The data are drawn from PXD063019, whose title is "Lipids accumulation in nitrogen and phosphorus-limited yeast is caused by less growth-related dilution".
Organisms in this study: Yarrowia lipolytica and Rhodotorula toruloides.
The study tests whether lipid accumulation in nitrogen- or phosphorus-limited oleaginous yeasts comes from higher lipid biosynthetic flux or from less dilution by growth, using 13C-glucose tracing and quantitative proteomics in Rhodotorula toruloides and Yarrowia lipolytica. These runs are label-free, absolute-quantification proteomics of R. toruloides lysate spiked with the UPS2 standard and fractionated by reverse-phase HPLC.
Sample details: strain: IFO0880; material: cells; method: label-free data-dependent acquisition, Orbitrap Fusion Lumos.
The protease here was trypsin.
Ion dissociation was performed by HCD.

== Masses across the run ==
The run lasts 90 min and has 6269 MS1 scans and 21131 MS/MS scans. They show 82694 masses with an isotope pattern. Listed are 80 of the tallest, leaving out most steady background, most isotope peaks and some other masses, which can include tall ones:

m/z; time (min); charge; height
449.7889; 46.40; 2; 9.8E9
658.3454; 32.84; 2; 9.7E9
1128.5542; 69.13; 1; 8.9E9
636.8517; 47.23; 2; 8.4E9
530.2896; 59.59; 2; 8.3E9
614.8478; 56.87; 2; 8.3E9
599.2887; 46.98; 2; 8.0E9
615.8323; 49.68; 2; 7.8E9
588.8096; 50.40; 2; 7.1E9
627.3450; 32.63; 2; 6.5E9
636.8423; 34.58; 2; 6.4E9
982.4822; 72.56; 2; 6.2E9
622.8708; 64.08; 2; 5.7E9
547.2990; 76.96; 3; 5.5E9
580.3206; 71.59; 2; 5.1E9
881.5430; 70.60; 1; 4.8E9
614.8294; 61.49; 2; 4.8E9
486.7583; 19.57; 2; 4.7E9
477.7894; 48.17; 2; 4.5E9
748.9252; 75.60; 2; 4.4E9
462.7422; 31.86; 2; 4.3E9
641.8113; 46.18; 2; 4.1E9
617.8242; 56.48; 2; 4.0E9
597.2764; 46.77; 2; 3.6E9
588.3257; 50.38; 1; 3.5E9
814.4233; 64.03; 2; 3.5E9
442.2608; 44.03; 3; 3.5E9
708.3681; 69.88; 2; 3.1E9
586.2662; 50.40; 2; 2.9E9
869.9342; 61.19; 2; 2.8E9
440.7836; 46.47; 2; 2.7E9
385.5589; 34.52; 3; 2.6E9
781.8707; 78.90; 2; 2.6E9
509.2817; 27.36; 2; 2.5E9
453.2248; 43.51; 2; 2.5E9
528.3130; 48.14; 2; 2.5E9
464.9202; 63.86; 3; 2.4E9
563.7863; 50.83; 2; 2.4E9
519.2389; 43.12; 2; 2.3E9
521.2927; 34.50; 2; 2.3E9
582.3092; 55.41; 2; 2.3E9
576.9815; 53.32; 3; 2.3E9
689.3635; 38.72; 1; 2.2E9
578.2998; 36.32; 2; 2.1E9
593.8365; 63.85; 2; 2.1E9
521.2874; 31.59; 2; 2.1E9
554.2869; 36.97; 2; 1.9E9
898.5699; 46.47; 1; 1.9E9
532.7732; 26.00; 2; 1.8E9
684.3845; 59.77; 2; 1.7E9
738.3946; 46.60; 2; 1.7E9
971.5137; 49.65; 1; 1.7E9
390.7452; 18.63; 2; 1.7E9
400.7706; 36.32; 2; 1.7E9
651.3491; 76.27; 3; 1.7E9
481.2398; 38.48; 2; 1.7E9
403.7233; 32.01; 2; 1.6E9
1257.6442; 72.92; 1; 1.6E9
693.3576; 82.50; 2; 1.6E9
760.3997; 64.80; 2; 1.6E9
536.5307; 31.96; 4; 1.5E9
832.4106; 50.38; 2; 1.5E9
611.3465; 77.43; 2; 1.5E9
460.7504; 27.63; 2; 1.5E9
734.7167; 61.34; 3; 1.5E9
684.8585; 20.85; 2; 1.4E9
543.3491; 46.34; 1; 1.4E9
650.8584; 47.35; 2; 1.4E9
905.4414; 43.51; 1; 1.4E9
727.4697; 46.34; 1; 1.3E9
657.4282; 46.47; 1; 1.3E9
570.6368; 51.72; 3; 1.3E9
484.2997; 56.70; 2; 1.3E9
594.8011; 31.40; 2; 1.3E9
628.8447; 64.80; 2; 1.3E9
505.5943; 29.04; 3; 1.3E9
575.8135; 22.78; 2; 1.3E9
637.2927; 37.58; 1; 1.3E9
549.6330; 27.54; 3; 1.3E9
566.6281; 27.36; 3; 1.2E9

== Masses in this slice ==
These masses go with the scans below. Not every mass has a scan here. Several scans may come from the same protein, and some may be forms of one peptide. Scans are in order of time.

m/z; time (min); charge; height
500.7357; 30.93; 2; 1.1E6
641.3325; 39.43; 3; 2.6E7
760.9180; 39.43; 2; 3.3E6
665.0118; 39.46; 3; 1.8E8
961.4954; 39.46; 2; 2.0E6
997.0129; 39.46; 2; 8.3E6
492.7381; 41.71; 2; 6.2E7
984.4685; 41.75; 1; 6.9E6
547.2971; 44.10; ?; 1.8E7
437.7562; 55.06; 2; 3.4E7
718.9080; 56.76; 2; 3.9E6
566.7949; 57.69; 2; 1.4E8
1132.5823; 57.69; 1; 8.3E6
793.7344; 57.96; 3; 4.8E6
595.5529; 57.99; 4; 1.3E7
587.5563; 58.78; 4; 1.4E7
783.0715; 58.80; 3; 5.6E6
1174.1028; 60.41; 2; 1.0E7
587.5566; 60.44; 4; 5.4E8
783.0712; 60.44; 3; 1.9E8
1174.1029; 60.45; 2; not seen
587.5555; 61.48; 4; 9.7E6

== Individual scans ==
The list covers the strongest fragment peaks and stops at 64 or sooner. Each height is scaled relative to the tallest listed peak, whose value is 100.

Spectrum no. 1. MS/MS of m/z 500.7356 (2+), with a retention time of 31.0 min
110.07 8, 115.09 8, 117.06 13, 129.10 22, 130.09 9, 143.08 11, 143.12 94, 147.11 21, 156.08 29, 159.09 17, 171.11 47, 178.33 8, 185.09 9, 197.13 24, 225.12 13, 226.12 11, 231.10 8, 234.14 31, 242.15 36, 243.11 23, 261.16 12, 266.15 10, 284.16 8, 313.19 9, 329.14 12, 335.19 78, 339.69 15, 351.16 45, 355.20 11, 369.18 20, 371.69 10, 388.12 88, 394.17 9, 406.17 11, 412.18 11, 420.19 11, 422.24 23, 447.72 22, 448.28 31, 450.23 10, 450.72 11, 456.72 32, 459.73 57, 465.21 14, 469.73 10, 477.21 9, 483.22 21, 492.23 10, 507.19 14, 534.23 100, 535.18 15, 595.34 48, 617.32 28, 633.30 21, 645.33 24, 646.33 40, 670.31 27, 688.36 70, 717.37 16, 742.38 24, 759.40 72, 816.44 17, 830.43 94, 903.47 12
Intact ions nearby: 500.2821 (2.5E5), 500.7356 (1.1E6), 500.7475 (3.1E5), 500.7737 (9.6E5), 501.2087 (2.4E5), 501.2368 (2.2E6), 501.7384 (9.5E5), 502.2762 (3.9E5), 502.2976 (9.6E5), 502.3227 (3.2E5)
Ranked matches:
  EEM[Oxidation]FITSK 99%
Peaks accounted for: 129.10 (y_1-18) | 130.09 (y_1-17) | 147.11 (y_1) | 231.10 (a_2) | 234.14 (y_2) | 335.19 (y_3) | 339.69 (y_6-64^2+) | 371.69 (y_6^2+) | 388.12 (b_3-18) | 448.28 (y_4) | 535.18 (b_4-18) | 595.34 (y_5) | 742.38 (y_6)

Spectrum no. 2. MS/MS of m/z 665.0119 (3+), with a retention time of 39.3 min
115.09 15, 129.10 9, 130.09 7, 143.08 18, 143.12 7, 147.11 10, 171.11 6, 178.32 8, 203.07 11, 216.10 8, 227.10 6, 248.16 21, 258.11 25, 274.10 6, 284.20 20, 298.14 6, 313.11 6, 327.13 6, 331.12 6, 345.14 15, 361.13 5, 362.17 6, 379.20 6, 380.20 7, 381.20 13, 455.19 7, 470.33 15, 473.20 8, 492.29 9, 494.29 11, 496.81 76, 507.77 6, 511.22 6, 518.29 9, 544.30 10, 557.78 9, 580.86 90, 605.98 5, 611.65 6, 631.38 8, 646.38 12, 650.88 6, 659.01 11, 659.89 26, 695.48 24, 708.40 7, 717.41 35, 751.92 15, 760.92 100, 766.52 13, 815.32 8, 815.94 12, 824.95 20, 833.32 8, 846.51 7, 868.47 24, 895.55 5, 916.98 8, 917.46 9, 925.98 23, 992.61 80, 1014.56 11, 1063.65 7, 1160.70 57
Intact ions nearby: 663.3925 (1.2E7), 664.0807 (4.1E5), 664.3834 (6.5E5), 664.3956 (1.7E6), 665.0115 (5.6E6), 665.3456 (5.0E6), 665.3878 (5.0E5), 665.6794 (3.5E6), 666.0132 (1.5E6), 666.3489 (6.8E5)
Ranked matches:
  AADSQSDGTPAPEAPKPIIK 99%
Peaks accounted for: 115.09 (a_2) | 129.10 (y_1-18) | 130.09 (y_1-17) | 143.08 (b_2) | 147.11 (y_1) | 203.07 (internal DS) | 216.10 (internal SQ) | 227.10 (internal PE) | 258.11 (b_3) | 274.10 (internal ADS) | 298.14 (internal APE) | 313.11 (internal DSQ-18) | 327.13 (b_4-18) | 331.12 (internal DSQ) | 345.14 (b_4) | 361.13 (internal SDGT) | 455.19 (b_5-18) | 470.33 (y_4) | 473.20 (b_5) | 496.81 (y_9^2+) | 580.86 (y_11^2+) | 631.38 (y_12^2+) | 650.88 (y_13-18^2+) | 659.01 (precursor-18^3+) | 659.89 (y_13^2+) | 695.48 (y_6) | 708.40 (y_14-18^2+) | 717.41 (y_14^2+) | 751.92 (y_15-18^2+) | 760.92 (y_15^2+) | 766.52 (y_7) | 815.32 (b_9-18) | 815.94 (y_16-18^2+) | 824.95 (y_16^2+) | 833.32 (b_9) | 868.47 (y_17^2+) | 895.55 (y_8) | 916.98 (y_18-18^2+) | 917.46 (y_18-17^2+) | 925.98 (y_18^2+) | 992.61 (y_9) | 1063.65 (y_10) | 1160.70 (y_11)

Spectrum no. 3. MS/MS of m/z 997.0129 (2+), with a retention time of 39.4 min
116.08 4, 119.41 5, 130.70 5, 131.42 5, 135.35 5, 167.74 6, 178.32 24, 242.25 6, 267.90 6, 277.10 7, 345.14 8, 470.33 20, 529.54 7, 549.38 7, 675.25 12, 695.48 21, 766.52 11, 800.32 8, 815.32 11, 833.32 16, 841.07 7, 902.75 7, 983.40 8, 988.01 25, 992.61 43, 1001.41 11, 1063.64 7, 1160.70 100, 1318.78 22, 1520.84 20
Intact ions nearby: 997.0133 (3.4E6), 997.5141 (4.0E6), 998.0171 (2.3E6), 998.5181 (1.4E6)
The same neutral mass as scan 2, at another charge and at about the same time. Shared peaks include that scan's b_4, b_9, y_4, y_6, y_7, y_9, y_10 and y_11.
Ranked matches:
  AADSQSDGTPAPEAPKPIIK 90%
Peaks accounted for: 345.14 (b_4) | 470.33 (y_4) | 675.25 (b_7) | 695.48 (y_6) | 766.52 (y_7) | 815.32 (b_9-18) | 833.32 (b_9) | 983.40 (b_11-18) | 988.01 (precursor-18^2+) | 992.61 (y_9) | 1001.41 (b_11) | 1063.64 (y_10) | 1160.70 (y_11) | 1318.78 (y_13) | 1520.84 (y_15)

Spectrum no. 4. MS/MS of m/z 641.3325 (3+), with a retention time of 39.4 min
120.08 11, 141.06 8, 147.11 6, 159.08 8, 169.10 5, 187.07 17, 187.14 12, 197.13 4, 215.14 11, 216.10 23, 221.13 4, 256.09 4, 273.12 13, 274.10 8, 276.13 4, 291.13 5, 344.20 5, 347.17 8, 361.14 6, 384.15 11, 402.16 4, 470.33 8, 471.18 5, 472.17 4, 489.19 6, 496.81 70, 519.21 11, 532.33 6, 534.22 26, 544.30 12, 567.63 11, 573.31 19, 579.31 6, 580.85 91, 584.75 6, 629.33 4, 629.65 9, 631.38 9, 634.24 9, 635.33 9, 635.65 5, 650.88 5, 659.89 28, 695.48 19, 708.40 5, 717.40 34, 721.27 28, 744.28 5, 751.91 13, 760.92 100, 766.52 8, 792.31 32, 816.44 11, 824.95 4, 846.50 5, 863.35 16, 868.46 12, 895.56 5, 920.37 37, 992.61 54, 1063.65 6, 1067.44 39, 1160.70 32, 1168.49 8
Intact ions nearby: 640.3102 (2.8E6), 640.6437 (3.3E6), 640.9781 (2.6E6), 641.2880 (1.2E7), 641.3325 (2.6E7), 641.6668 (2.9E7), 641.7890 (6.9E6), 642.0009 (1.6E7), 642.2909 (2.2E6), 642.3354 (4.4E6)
Relative to scan 3, the neutral mass is about 71.04 Da lighter. The peaks in common include that scan's y_4, y_6, y_7, y_9, y_10 and y_11. Moved by the same mass: that scan's b_4 to 274.10 (b_3 here).
Ranked matches:
  ADSQSDGTPAPEAPKPIIK 99%
Peaks accounted for: 147.11 (y_1) | 159.08 (a_2) | 169.10 (internal PA) | 187.07 (b_2) | 187.14 (y_3^2+) | 216.10 (internal SQ) | 256.09 (b_3-18) | 274.10 (b_3) | 361.14 (internal SDGT) | 384.15 (b_4-18) | 402.16 (b_4) | 470.33 (y_4) | 471.18 (b_5-18) | 472.17 (b_5-17) | 489.19 (b_5) | 496.81 (y_9^2+) | 532.33 (y_10^2+) | 579.31 (y_17^3+) | 580.85 (y_11^2+) | 631.38 (y_12^2+) | 635.33 (precursor-18^3+) | 635.65 (precursor-17^3+) | 650.88 (y_13-18^2+) | 659.89 (y_13^2+) | 695.48 (y_6) | 708.40 (y_14-18^2+) | 717.40 (y_14^2+) | 744.28 (b_8-18) | 751.91 (y_15-18^2+) | 760.92 (y_15^2+) | 766.52 (y_7) | 816.44 (y_16-17^2+) | 824.95 (y_16^2+) | 868.46 (y_17^2+) | 895.56 (y_8) | 992.61 (y_9) | 1063.65 (y_10) | 1160.70 (y_11)

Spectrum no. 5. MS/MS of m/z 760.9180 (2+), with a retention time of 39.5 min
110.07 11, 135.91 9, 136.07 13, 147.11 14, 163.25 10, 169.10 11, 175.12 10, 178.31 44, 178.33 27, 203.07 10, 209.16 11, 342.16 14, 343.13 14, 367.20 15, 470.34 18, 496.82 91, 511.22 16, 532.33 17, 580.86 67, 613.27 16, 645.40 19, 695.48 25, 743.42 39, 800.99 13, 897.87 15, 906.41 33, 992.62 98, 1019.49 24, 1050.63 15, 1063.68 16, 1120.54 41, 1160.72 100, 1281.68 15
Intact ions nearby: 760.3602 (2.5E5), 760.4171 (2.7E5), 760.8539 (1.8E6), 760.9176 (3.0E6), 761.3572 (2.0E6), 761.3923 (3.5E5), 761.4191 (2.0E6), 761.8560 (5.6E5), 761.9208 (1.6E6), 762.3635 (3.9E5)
Against scan 4, this peptide measures about 401.15 Da lighter. The two peak together, so the shorter may have broken off the longer in the ion source. Recurring here: scan 4's y_1, y_4, y_6, y_9, y_9^2+, y_10^2+, y_11 and y_11^2+.
Ranked matches:
  SDGTPAPEAPKPIIK 99%
Peaks accounted for: 147.11 (y_1) | 169.10 (internal PA) | 203.07 (b_2) | 343.13 (b_4-18) | 367.20 (internal TPAP) | 470.34 (y_4) | 496.82 (y_9^2+) | 511.22 (b_6-18) | 532.33 (y_10^2+) | 580.86 (y_11^2+) | 695.48 (y_6) | 992.62 (y_9) | 1160.72 (y_11)

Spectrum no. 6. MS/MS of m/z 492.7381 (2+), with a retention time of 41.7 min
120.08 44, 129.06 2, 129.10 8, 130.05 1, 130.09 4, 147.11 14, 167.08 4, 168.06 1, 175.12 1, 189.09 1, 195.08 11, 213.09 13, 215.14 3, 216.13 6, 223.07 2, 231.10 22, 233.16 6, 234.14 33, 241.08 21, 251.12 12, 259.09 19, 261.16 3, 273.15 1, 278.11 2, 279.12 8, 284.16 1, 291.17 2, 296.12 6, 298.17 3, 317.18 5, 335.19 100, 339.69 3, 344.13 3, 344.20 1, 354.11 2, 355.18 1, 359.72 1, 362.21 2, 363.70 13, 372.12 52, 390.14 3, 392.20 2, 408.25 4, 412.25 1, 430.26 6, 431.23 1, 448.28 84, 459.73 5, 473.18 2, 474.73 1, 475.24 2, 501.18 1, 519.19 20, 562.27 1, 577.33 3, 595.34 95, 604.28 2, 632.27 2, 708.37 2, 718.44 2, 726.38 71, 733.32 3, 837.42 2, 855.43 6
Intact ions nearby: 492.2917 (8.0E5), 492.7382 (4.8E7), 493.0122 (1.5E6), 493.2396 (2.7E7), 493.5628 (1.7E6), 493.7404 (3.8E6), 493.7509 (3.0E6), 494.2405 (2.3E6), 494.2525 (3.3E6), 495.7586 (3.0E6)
Relative to scan 1, this peptide measures about 16.00 Da lighter. Shared peaks include scan 1's y_1, y_2, y_3, y_4 and y_5. Shifted by that mass, divided by the ion's charge: scan 1's y_6 to 726.38, y_6^2+ to 363.70.
Ranked matches:
  EEMFITSK 99%
Peaks accounted for: 120.08 (immonium F) | 129.10 (y_1-18) | 130.09 (y_1-17) | 147.11 (y_1) | 189.09 (internal TS) | 215.14 (internal IT) | 216.13 (y_2-18) | 231.10 (a_2) | 233.16 (internal FI-28) | 234.14 (y_2) | 241.08 (b_2-18) | 251.12 (internal MF-28) | 259.09 (b_2) | 261.16 (internal FI) | 279.12 (internal MF) | 298.17 (y_5^2+) | 317.18 (y_3-18) | 335.19 (y_3) | 344.20 (internal FIT-18) | 355.18 (y_6-17^2+) | 362.21 (internal FIT) | 363.70 (y_6^2+) | 372.12 (b_3-18) | 390.14 (b_3) | 392.20 (internal MFI) | 430.26 (y_4-18) | 448.28 (y_4) | 519.19 (b_4-18) | 577.33 (y_5-18) | 595.34 (y_5) | 632.27 (b_5-18) | 708.37 (y_6-18) | 726.38 (y_6) | 733.32 (b_6-18) | 837.42 (y_7-18) | 855.43 (y_7)

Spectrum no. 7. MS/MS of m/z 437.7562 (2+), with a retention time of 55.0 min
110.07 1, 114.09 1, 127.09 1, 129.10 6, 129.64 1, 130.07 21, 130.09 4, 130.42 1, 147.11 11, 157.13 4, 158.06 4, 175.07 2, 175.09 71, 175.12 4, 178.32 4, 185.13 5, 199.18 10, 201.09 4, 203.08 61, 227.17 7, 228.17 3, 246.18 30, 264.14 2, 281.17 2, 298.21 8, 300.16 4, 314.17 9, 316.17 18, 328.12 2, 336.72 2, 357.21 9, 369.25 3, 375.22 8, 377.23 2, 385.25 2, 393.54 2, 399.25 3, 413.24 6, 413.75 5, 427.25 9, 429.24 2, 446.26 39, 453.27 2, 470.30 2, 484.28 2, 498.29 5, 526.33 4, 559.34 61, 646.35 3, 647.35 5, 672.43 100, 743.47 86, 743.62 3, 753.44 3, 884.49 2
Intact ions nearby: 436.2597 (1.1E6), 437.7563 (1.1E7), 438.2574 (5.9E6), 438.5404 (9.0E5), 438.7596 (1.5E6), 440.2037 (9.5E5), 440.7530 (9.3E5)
Ranked matches:
  MALLAEVK 99%
Peaks accounted for: 129.10 (y_1-18) | 130.09 (y_1-17) | 147.11 (y_1) | 157.13 (internal AL-28) | 175.09 (a_2) | 185.13 (internal AL) | 199.18 (internal LL-28) | 201.09 (internal AE) | 203.08 (b_2) | 227.17 (internal LL) | 228.17 (y_2-18) | 246.18 (y_2) | 298.21 (internal ALL) | 300.16 (internal AEV) | 314.17 (internal LAE) | 316.17 (b_3) | 336.72 (y_6^2+) | 357.21 (y_3-18) | 369.25 (internal ALLA) | 375.22 (y_3) | 413.24 (internal LAEV) | 427.25 (internal LLAE) | 429.24 (precursor-17^2+) | 446.26 (y_4) | 559.34 (y_5) | 672.43 (y_6) | 743.47 (y_7)

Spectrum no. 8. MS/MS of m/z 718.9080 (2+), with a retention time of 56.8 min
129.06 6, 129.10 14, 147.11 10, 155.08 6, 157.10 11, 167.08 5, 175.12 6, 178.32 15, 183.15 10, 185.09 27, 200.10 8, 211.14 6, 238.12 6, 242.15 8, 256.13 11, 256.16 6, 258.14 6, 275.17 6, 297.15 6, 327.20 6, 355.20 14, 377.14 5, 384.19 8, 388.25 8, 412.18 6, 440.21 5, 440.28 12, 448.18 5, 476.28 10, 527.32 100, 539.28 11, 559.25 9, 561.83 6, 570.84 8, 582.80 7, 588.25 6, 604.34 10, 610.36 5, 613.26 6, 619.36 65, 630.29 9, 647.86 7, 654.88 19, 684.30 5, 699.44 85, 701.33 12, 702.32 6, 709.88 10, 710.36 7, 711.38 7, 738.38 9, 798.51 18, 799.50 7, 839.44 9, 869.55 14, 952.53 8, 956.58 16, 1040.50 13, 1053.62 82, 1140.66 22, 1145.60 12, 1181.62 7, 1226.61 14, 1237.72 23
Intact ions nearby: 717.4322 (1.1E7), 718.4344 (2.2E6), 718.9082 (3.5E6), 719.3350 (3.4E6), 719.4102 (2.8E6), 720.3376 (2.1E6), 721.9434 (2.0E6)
Ranked matches:
  GAAPSPSAVPTILQK 99%
Peaks accounted for: 129.06 (b_2) | 129.10 (y_1-18) | 147.11 (y_1) | 157.10 (internal PS-28) | 167.08 (internal PS-18) | 185.09 (internal PS) | 200.10 (b_3) | 238.12 (internal APS-18) | 242.15 (internal LQ) | 256.13 (internal APS) | 258.14 (y_2-17) | 275.17 (y_2) | 297.15 (b_4) | 355.20 (internal PSAV) | 384.19 (b_5) | 388.25 (y_3) | 440.21 (internal PSPSA) | 527.32 (y_10^2+) | 539.28 (internal PSPSAV) | 561.83 (y_11-18^2+) | 570.84 (y_11^2+) | 610.36 (y_12-18^2+) | 619.36 (y_12^2+) | 654.88 (y_13^2+) | 699.44 (y_6) | 738.38 (b_9) | 798.51 (y_7) | 869.55 (y_8) | 956.58 (y_9) | 1053.62 (y_10) | 1140.66 (y_11) | 1237.72 (y_12)

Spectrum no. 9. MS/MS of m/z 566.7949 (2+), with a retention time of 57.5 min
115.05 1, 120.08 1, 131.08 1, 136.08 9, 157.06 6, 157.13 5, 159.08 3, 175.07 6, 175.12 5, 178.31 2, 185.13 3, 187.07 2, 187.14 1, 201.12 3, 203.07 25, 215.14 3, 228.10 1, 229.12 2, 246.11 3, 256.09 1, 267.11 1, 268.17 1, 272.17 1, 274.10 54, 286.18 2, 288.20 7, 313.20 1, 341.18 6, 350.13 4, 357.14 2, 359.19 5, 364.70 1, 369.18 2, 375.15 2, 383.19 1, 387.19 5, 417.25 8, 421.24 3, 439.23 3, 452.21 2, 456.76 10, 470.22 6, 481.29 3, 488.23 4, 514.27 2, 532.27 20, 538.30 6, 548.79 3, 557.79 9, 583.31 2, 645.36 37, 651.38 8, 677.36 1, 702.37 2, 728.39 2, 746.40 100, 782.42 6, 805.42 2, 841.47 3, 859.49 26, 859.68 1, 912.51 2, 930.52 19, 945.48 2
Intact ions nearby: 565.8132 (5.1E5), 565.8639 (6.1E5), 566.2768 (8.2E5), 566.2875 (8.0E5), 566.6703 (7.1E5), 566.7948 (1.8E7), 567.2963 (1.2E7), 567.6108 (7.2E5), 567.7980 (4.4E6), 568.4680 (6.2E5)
Ranked matches:
  SDALTLDELR 99%
Peaks accounted for: 157.13 (internal AL-28) | 159.08 (internal DA-28) | 175.07 (a_2) | 175.12 (y_1) | 185.13 (internal AL) | 187.07 (internal DA) | 187.14 (internal LT-28) | 201.12 (internal LD-28) | 203.07 (b_2) | 215.14 (internal LT) | 229.12 (internal LD) | 246.11 (a_3) | 256.09 (b_3-18) | 268.17 (internal ALT-18) | 274.10 (b_3) | 286.18 (internal ALT) | 288.20 (y_2) | 359.19 (a_4) | 364.70 (y_6-18^2+) | 369.18 (b_4-18) | 387.19 (b_4) | 417.25 (y_3) | 421.24 (y_7-18^2+) | 456.76 (y_8-18^2+) | 470.22 (b_5-18) | 488.23 (b_5) | 514.27 (y_9-18^2+) | 532.27 (y_4) | 557.79 (precursor-18^2+) | 583.31 (b_6-18) | 645.36 (y_5) | 728.39 (y_6-18) | 746.40 (y_6) | 841.47 (y_7-18) | 859.49 (y_7) | 912.51 (y_8-18) | 930.52 (y_8)

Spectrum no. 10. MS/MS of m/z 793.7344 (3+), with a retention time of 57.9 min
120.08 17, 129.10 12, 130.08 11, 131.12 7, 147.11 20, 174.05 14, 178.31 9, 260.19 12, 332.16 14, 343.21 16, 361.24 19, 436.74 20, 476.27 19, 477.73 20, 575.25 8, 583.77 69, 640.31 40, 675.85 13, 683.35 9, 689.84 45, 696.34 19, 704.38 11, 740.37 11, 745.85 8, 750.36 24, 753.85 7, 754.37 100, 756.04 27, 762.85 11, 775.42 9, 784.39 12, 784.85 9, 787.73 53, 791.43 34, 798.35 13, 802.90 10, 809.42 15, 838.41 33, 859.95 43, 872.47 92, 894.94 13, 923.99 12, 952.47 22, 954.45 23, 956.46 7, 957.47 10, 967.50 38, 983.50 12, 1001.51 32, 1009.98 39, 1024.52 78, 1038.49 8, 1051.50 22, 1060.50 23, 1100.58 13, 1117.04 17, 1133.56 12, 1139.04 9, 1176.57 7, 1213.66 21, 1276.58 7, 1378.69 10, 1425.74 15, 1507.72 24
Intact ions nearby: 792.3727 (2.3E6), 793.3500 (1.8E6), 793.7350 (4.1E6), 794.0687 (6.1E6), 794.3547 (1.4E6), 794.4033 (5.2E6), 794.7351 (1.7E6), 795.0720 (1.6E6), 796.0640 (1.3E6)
Ranked matches:
  LW[Dioxidation]NSQHRPDLVEPALDDTLK 90%
Peaks accounted for: 129.10 (y_1-18) | 130.08 (y_1-17) | 147.11 (y_1) | 260.19 (y_2) | 332.16 (b_2) | 361.24 (y_3) | 436.74 (y_8^2+) | 476.27 (y_4) | 477.73 (b_7^2+) | 575.25 (b_9-17^2+) | 583.77 (b_9^2+) | 640.31 (b_10^2+) | 683.35 (y_18^3+) | 689.84 (b_11^2+) | 704.38 (y_6) | 745.85 (b_12-17^2+) | 754.37 (b_12^2+) | 756.04 (y_19^3+) | 775.42 (y_7) | 787.73 (precursor-18^3+) | 791.43 (y_14^2+) | 798.35 (b_6) | 802.90 (b_13^2+) | 838.41 (b_14^2+) | 859.95 (y_15^2+) | 872.47 (y_8) | 894.94 (b_15^2+) | 923.99 (y_16^2+) | 952.47 (b_16^2+) | 954.45 (b_7) | 967.50 (y_17^2+) | 983.50 (y_9-18) | 1001.51 (y_9) | 1009.98 (b_17^2+) | 1024.52 (y_18^2+) | 1051.50 (b_8) | 1060.50 (b_18^2+) | 1100.58 (y_10) | 1117.04 (b_19^2+) | 1133.56 (y_19^2+) | 1213.66 (y_11) | 1378.69 (b_11) | 1425.74 (y_13) | 1507.72 (b_12)

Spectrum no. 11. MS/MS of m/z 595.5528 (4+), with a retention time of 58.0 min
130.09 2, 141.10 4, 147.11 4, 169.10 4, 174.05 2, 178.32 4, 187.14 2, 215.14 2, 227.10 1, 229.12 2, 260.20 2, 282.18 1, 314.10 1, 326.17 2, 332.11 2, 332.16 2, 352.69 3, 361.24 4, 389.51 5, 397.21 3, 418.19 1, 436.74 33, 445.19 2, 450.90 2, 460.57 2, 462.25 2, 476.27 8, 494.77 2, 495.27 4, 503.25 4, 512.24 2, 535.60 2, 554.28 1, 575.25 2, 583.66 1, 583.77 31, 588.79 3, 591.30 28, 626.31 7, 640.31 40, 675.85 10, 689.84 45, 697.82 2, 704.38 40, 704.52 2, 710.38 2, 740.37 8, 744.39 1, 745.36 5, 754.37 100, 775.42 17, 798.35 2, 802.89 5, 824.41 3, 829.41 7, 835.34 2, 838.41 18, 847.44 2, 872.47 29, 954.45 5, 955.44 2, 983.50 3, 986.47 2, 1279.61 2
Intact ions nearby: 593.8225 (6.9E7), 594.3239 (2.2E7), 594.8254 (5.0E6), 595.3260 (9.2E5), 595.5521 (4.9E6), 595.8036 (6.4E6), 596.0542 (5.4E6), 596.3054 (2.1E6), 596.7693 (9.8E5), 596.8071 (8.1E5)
Same neutral mass as scan 10, in a different charge state and at about the same time. Shared peaks include scan 10's y_1, y_2, y_3, y_4, y_6, y_7, y_8 and y_8^2+.
Ranked matches:
  LW[Dioxidation]NSQHRPDLVEPALDDTLK 85%
Peaks accounted for: 130.09 (y_1-17) | 141.10 (internal PA-28) | 147.11 (y_1) | 169.10 (internal PA) | 187.14 (internal TL-28) | 215.14 (internal TL) | 227.10 (internal EP) | 229.12 (internal DL) | 260.20 (y_2) | 282.18 (internal PAL) | 314.10 (internal DDT-18) | 326.17 (internal PDL) | 332.11 (internal DDT) | 332.16 (b_2) | 352.69 (y_6^2+) | 361.24 (y_3) | 389.51 (b_9^3+) | 397.21 (internal VEPA) | 436.74 (y_8^2+) | 445.19 (internal LDDT) | 476.27 (y_4) | 503.25 (b_12^3+) | 512.24 (internal PALDD) | 535.60 (b_13^3+) | 554.28 (internal PDLVE) | 575.25 (b_9-17^2+) | 583.77 (b_9^2+) | 591.30 (y_5) | 640.31 (b_10^2+) | 689.84 (b_11^2+) | 704.38 (y_6) | 745.36 (b_12-18^2+) | 754.37 (b_12^2+) | 775.42 (y_7) | 798.35 (b_6) | 802.89 (b_13^2+) | 829.41 (b_14-18^2+) | 838.41 (b_14^2+) | 872.47 (y_8) | 954.45 (b_7) | 983.50 (y_9-18) | 1279.61 (b_10)

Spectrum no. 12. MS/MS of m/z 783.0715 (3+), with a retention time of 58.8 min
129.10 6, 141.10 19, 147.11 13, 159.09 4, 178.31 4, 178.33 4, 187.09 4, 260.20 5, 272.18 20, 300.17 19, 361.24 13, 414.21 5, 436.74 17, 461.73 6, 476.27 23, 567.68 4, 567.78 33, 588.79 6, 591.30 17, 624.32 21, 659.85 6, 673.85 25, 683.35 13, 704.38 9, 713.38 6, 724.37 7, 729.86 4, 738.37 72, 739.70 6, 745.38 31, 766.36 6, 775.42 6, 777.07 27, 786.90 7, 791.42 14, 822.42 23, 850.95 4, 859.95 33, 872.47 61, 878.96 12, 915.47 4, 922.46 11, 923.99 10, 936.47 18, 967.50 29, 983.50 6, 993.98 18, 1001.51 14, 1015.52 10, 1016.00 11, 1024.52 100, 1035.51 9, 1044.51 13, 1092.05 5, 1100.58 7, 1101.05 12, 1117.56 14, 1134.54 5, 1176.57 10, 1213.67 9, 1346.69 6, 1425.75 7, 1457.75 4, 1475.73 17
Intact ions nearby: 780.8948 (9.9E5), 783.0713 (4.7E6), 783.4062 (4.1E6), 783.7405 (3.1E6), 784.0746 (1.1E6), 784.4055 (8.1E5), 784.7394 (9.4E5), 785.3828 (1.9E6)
Relative to scan 10, this peptide measures about 31.99 Da lighter. Recurring here: that scan's y_11, y_13, y_14^2+, y_15^2+, y_16^2+, y_17^2+, y_18^2+ and y_18^3+. Moved by the same mass, divided by the ion's charge: scan 10's b_2 to 300.17, b_6 to 766.36, b_7 to 922.46, b_7^2+ to 461.73, b_9^2+ to 567.78.
Ranked matches:
  LWNSQHRPDLVEPALDDTLK 99%
Peaks accounted for: 129.10 (y_1-18) | 147.11 (y_1) | 159.09 (immonium W) | 260.20 (y_2) | 272.18 (a_2) | 300.17 (b_2) | 361.24 (y_3) | 414.21 (b_3) | 436.74 (y_8^2+) | 461.73 (b_7^2+) | 476.27 (y_4) | 567.78 (b_9^2+) | 591.30 (y_5) | 624.32 (b_10^2+) | 673.85 (b_11^2+) | 683.35 (y_18^3+) | 704.38 (y_6) | 713.38 (y_13^2+) | 729.86 (b_12-17^2+) | 738.37 (b_12^2+) | 745.38 (y_19^3+) | 766.36 (b_6) | 775.42 (y_7) | 777.07 (precursor-18^3+) | 786.90 (b_13^2+) | 791.42 (y_14^2+) | 822.42 (b_14^2+) | 850.95 (y_15-18^2+) | 859.95 (y_15^2+) | 872.47 (y_8) | 878.96 (b_15^2+) | 915.47 (y_16-17^2+) | 922.46 (b_7) | 923.99 (y_16^2+) | 936.47 (b_16^2+) | 967.50 (y_17^2+) | 983.50 (y_9-18) | 993.98 (b_17^2+) | 1001.51 (y_9) | 1015.52 (y_18-18^2+) | 1016.00 (y_18-17^2+) | 1024.52 (y_18^2+) | 1035.51 (b_18-18^2+) | 1044.51 (b_18^2+) | 1092.05 (b_19-18^2+) | 1100.58 (y_10) | 1101.05 (b_19^2+) | 1117.56 (y_19^2+) | 1134.54 (b_9) | 1213.67 (y_11) | 1346.69 (b_11) | 1425.75 (y_13) | 1475.73 (b_12)

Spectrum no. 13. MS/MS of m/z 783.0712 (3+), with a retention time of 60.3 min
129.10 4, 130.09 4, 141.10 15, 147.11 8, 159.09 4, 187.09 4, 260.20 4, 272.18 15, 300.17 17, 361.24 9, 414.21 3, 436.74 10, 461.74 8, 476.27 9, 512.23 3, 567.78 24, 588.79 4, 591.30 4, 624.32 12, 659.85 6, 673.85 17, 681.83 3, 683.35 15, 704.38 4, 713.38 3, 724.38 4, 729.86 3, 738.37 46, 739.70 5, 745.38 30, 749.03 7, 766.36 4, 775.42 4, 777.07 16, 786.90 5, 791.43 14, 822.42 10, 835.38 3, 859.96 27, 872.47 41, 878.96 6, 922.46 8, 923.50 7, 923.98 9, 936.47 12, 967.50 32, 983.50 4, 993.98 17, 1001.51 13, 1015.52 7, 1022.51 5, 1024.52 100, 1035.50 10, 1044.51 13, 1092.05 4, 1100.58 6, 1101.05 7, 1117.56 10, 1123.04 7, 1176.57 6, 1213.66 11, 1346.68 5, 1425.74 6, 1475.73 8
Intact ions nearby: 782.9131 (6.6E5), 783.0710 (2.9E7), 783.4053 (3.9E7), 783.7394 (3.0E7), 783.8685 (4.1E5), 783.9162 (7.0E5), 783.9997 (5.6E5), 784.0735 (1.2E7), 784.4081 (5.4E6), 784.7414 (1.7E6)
The same precursor as scan 12, but 2 min later. Recurring here: scan 12's y_14^2+, y_15^2+, y_16^2+, y_17^2+, y_18^2+, y_18^3+, y_19^2+ and y_19^3+.
Ranked matches:
  LWNSQHRPDLVEPALDDTLK 99%
Peaks accounted for: 129.10 (y_1-18) | 130.09 (y_1-17) | 147.11 (y_1) | 159.09 (immonium W) | 260.20 (y_2) | 272.18 (a_2) | 300.17 (b_2) | 361.24 (y_3) | 414.21 (b_3) | 436.74 (y_8^2+) | 461.74 (b_7^2+) | 476.27 (y_4) | 512.23 (internal PALDD) | 567.78 (b_9^2+) | 591.30 (y_5) | 624.32 (b_10^2+) | 673.85 (b_11^2+) | 683.35 (y_18^3+) | 704.38 (y_6) | 713.38 (y_13^2+) | 729.86 (b_12-17^2+) | 738.37 (b_12^2+) | 745.38 (y_19^3+) | 766.36 (b_6) | 775.42 (y_7) | 777.07 (precursor-18^3+) | 786.90 (b_13^2+) | 791.43 (y_14^2+) | 822.42 (b_14^2+) | 859.96 (y_15^2+) | 872.47 (y_8) | 878.96 (b_15^2+) | 922.46 (b_7) | 923.98 (y_16^2+) | 936.47 (b_16^2+) | 967.50 (y_17^2+) | 983.50 (y_9-18) | 993.98 (b_17^2+) | 1001.51 (y_9) | 1015.52 (y_18-18^2+) | 1024.52 (y_18^2+) | 1035.50 (b_18-18^2+) | 1044.51 (b_18^2+) | 1092.05 (b_19-18^2+) | 1100.58 (y_10) | 1101.05 (b_19^2+) | 1117.56 (y_19^2+) | 1213.66 (y_11) | 1346.68 (b_11) | 1425.74 (y_13) | 1475.73 (b_12)

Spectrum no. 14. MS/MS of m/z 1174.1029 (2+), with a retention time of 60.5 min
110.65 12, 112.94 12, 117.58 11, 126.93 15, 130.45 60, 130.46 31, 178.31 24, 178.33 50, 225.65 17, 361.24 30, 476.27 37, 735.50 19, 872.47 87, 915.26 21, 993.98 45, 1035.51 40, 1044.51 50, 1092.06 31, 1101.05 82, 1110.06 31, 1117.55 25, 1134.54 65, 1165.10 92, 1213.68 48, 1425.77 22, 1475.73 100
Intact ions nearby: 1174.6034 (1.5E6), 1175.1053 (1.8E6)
Same neutral mass as scan 13, in a different charge state and at about the same time. The peaks in common include scan 13's b_18^2+, b_19^2+, y_3, y_4, y_8, y_11, y_13 and y_19^2+.
Ranked matches:
  LWNSQHRPDLVEPALDDTLK 90%
Peaks accounted for: 361.24 (y_3) | 476.27 (y_4) | 872.47 (y_8) | 993.98 (b_17^2+) | 1035.51 (b_18-18^2+) | 1044.51 (b_18^2+) | 1092.06 (b_19-18^2+) | 1101.05 (b_19^2+) | 1117.55 (y_19^2+) | 1134.54 (b_9) | 1165.10 (precursor-18^2+) | 1213.68 (y_11) | 1425.77 (y_13) | 1475.73 (b_12)

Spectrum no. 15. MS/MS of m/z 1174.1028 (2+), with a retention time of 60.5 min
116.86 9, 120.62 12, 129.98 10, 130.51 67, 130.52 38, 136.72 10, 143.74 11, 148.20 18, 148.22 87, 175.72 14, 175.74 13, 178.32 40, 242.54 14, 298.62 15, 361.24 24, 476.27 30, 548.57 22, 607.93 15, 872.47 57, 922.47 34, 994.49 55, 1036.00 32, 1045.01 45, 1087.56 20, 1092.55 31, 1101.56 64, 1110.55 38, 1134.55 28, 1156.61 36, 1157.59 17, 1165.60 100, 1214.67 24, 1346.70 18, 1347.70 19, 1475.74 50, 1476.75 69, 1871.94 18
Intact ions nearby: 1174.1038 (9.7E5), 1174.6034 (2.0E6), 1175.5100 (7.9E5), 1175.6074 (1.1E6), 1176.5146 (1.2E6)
The same precursor as scan 14 and at about the same time. Recurring here: scan 14's b_9, b_12, y_3, y_4 and y_8.
Ranked matches:
  LWNSQHRPDLVEPALDDTLK 90%
Peaks accounted for: 361.24 (y_3) | 476.27 (y_4) | 872.47 (y_8) | 922.47 (b_7) | 1036.00 (b_18-17^2+) | 1092.55 (b_19-17^2+) | 1134.55 (b_9) | 1165.60 (precursor-17^2+) | 1346.70 (b_11) | 1347.70 (b_11 isotope) | 1475.74 (b_12) | 1476.75 (b_12 isotope) | 1871.94 (b_16)

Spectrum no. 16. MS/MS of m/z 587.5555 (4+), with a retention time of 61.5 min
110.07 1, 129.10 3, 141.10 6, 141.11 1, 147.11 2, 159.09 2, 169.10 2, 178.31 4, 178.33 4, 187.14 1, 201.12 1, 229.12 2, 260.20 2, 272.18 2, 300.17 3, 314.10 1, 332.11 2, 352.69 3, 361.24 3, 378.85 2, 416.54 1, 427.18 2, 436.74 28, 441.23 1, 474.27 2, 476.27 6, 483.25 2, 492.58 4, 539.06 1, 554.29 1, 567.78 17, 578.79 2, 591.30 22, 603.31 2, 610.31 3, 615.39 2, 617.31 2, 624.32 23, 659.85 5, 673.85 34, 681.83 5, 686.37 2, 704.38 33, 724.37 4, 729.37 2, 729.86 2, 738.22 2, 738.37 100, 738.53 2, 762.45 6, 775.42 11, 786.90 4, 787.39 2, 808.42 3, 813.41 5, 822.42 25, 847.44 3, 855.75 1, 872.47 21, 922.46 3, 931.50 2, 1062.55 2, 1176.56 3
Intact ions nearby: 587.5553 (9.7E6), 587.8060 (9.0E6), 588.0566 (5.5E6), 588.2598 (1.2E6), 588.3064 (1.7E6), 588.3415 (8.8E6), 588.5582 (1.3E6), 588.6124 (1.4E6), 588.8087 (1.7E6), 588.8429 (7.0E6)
Same neutral mass as scan 12, in a different charge state, but 3 min later. Recurring here: that scan's y_2, y_3, y_4, y_5, y_6, y_7, y_8 and y_8^2+.
Ranked matches:
  LWNSQHRPDLVEPALDDTLK 99%
Peaks accounted for: 110.07 (immonium H) | 129.10 (y_1-18) | 141.10 (internal PA-28) | 147.11 (y_1) | 159.09 (immonium W) | 169.10 (internal PA) | 201.12 (internal DL-28) | 229.12 (internal DL) | 260.20 (y_2) | 272.18 (a_2) | 300.17 (b_2) | 314.10 (internal DDT-18) | 332.11 (internal DDT) | 352.69 (y_6^2+) | 361.24 (y_3) | 378.85 (b_9^3+) | 416.54 (b_10^3+) | 436.74 (y_8^2+) | 476.27 (y_4) | 492.58 (b_12^3+) | 567.78 (b_9^2+) | 591.30 (y_5) | 624.32 (b_10^2+) | 673.85 (b_11^2+) | 686.37 (y_6-18) | 704.38 (y_6) | 729.37 (b_12-18^2+) | 729.86 (b_12-17^2+) | 738.37 (b_12^2+) | 775.42 (y_7) | 786.90 (b_13^2+) | 813.41 (b_14-18^2+) | 822.42 (b_14^2+) | 872.47 (y_8) | 922.46 (b_7)

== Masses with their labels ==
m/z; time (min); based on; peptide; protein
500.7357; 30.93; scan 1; EEM[Oxidation]FITSK; Xylose reductase (A0A0K3CLY8)
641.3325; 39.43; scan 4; ADSQSDGTPAPEAPKPIIK; Dynein light chain (A0A061AF09)
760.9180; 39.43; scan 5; SDGTPAPEAPKPIIK; Dynein light chain (A0A061AF09)
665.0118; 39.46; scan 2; AADSQSDGTPAPEAPKPIIK; Dynein light chain (A0A061AF09)
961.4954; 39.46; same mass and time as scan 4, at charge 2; ADSQSDGTPAPEAPKPIIK; Dynein light chain (A0A061AF09)
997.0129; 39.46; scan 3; AADSQSDGTPAPEAPKPIIK; Dynein light chain (A0A061AF09)
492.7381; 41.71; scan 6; EEMFITSK; Xylose reductase (A0A0K3CLY8)
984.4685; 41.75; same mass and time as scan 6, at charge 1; EEMFITSK; Xylose reductase (A0A0K3CLY8)
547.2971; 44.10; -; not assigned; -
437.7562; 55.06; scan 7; MALLAEVK; Anthranilate synthase component 2 (A0A0K3CH60)
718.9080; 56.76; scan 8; GAAPSPSAVPTILQK; Anthranilate synthase component 2 (A0A0K3CH60)
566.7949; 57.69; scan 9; SDALTLDELR; Anthranilate synthase component 2 (A0A0K3CH60)
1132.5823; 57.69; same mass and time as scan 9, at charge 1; SDALTLDELR; Anthranilate synthase component 2 (A0A0K3CH60)
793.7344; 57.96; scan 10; LW[Dioxidation]NSQHRPDLVEPALDDTLK; Xylose reductase (A0A0K3CLY8)
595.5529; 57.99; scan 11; LW[Dioxidation]NSQHRPDLVEPALDDTLK; Xylose reductase (A0A0K3CLY8)
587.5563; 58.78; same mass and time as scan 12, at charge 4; LWNSQHRPDLVEPALDDTLK; Xylose reductase (A0A0K3CLY8)
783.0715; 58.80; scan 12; LWNSQHRPDLVEPALDDTLK; Xylose reductase (A0A0K3CLY8)
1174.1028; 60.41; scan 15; LWNSQHRPDLVEPALDDTLK; Xylose reductase (A0A0K3CLY8)
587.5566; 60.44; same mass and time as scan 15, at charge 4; LWNSQHRPDLVEPALDDTLK; Xylose reductase (A0A0K3CLY8)
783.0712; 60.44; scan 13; LWNSQHRPDLVEPALDDTLK; Xylose reductase (A0A0K3CLY8)
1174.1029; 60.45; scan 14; LWNSQHRPDLVEPALDDTLK; Xylose reductase (A0A0K3CLY8)
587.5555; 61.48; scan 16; LWNSQHRPDLVEPALDDTLK; Xylose reductase (A0A0K3CLY8)

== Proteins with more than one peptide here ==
- Scans 1, 6, 10, 11, 12, 13, 14, 15 and 16: 2 peptides of Xylose reductase (FGENESH: predicted gene_11.74, A0A0K3CLY8). These scans cover residues 71-98 of its 326 residues.
- Scans 2, 3, 4 and 5: 3 peptides of Dynein light chain (FGENESH: predicted gene_1.715, A0A061AF09). These scans cover residues 2-21 of its 102 residues.
- Scans 7, 8 and 9: 3 peptides of Anthranilate synthase component 2 (FGENESH: predicted gene_9.261, A0A0K3CH60). These scans cover residues 66-75, 252-266 and 324-331 of its 841 residues.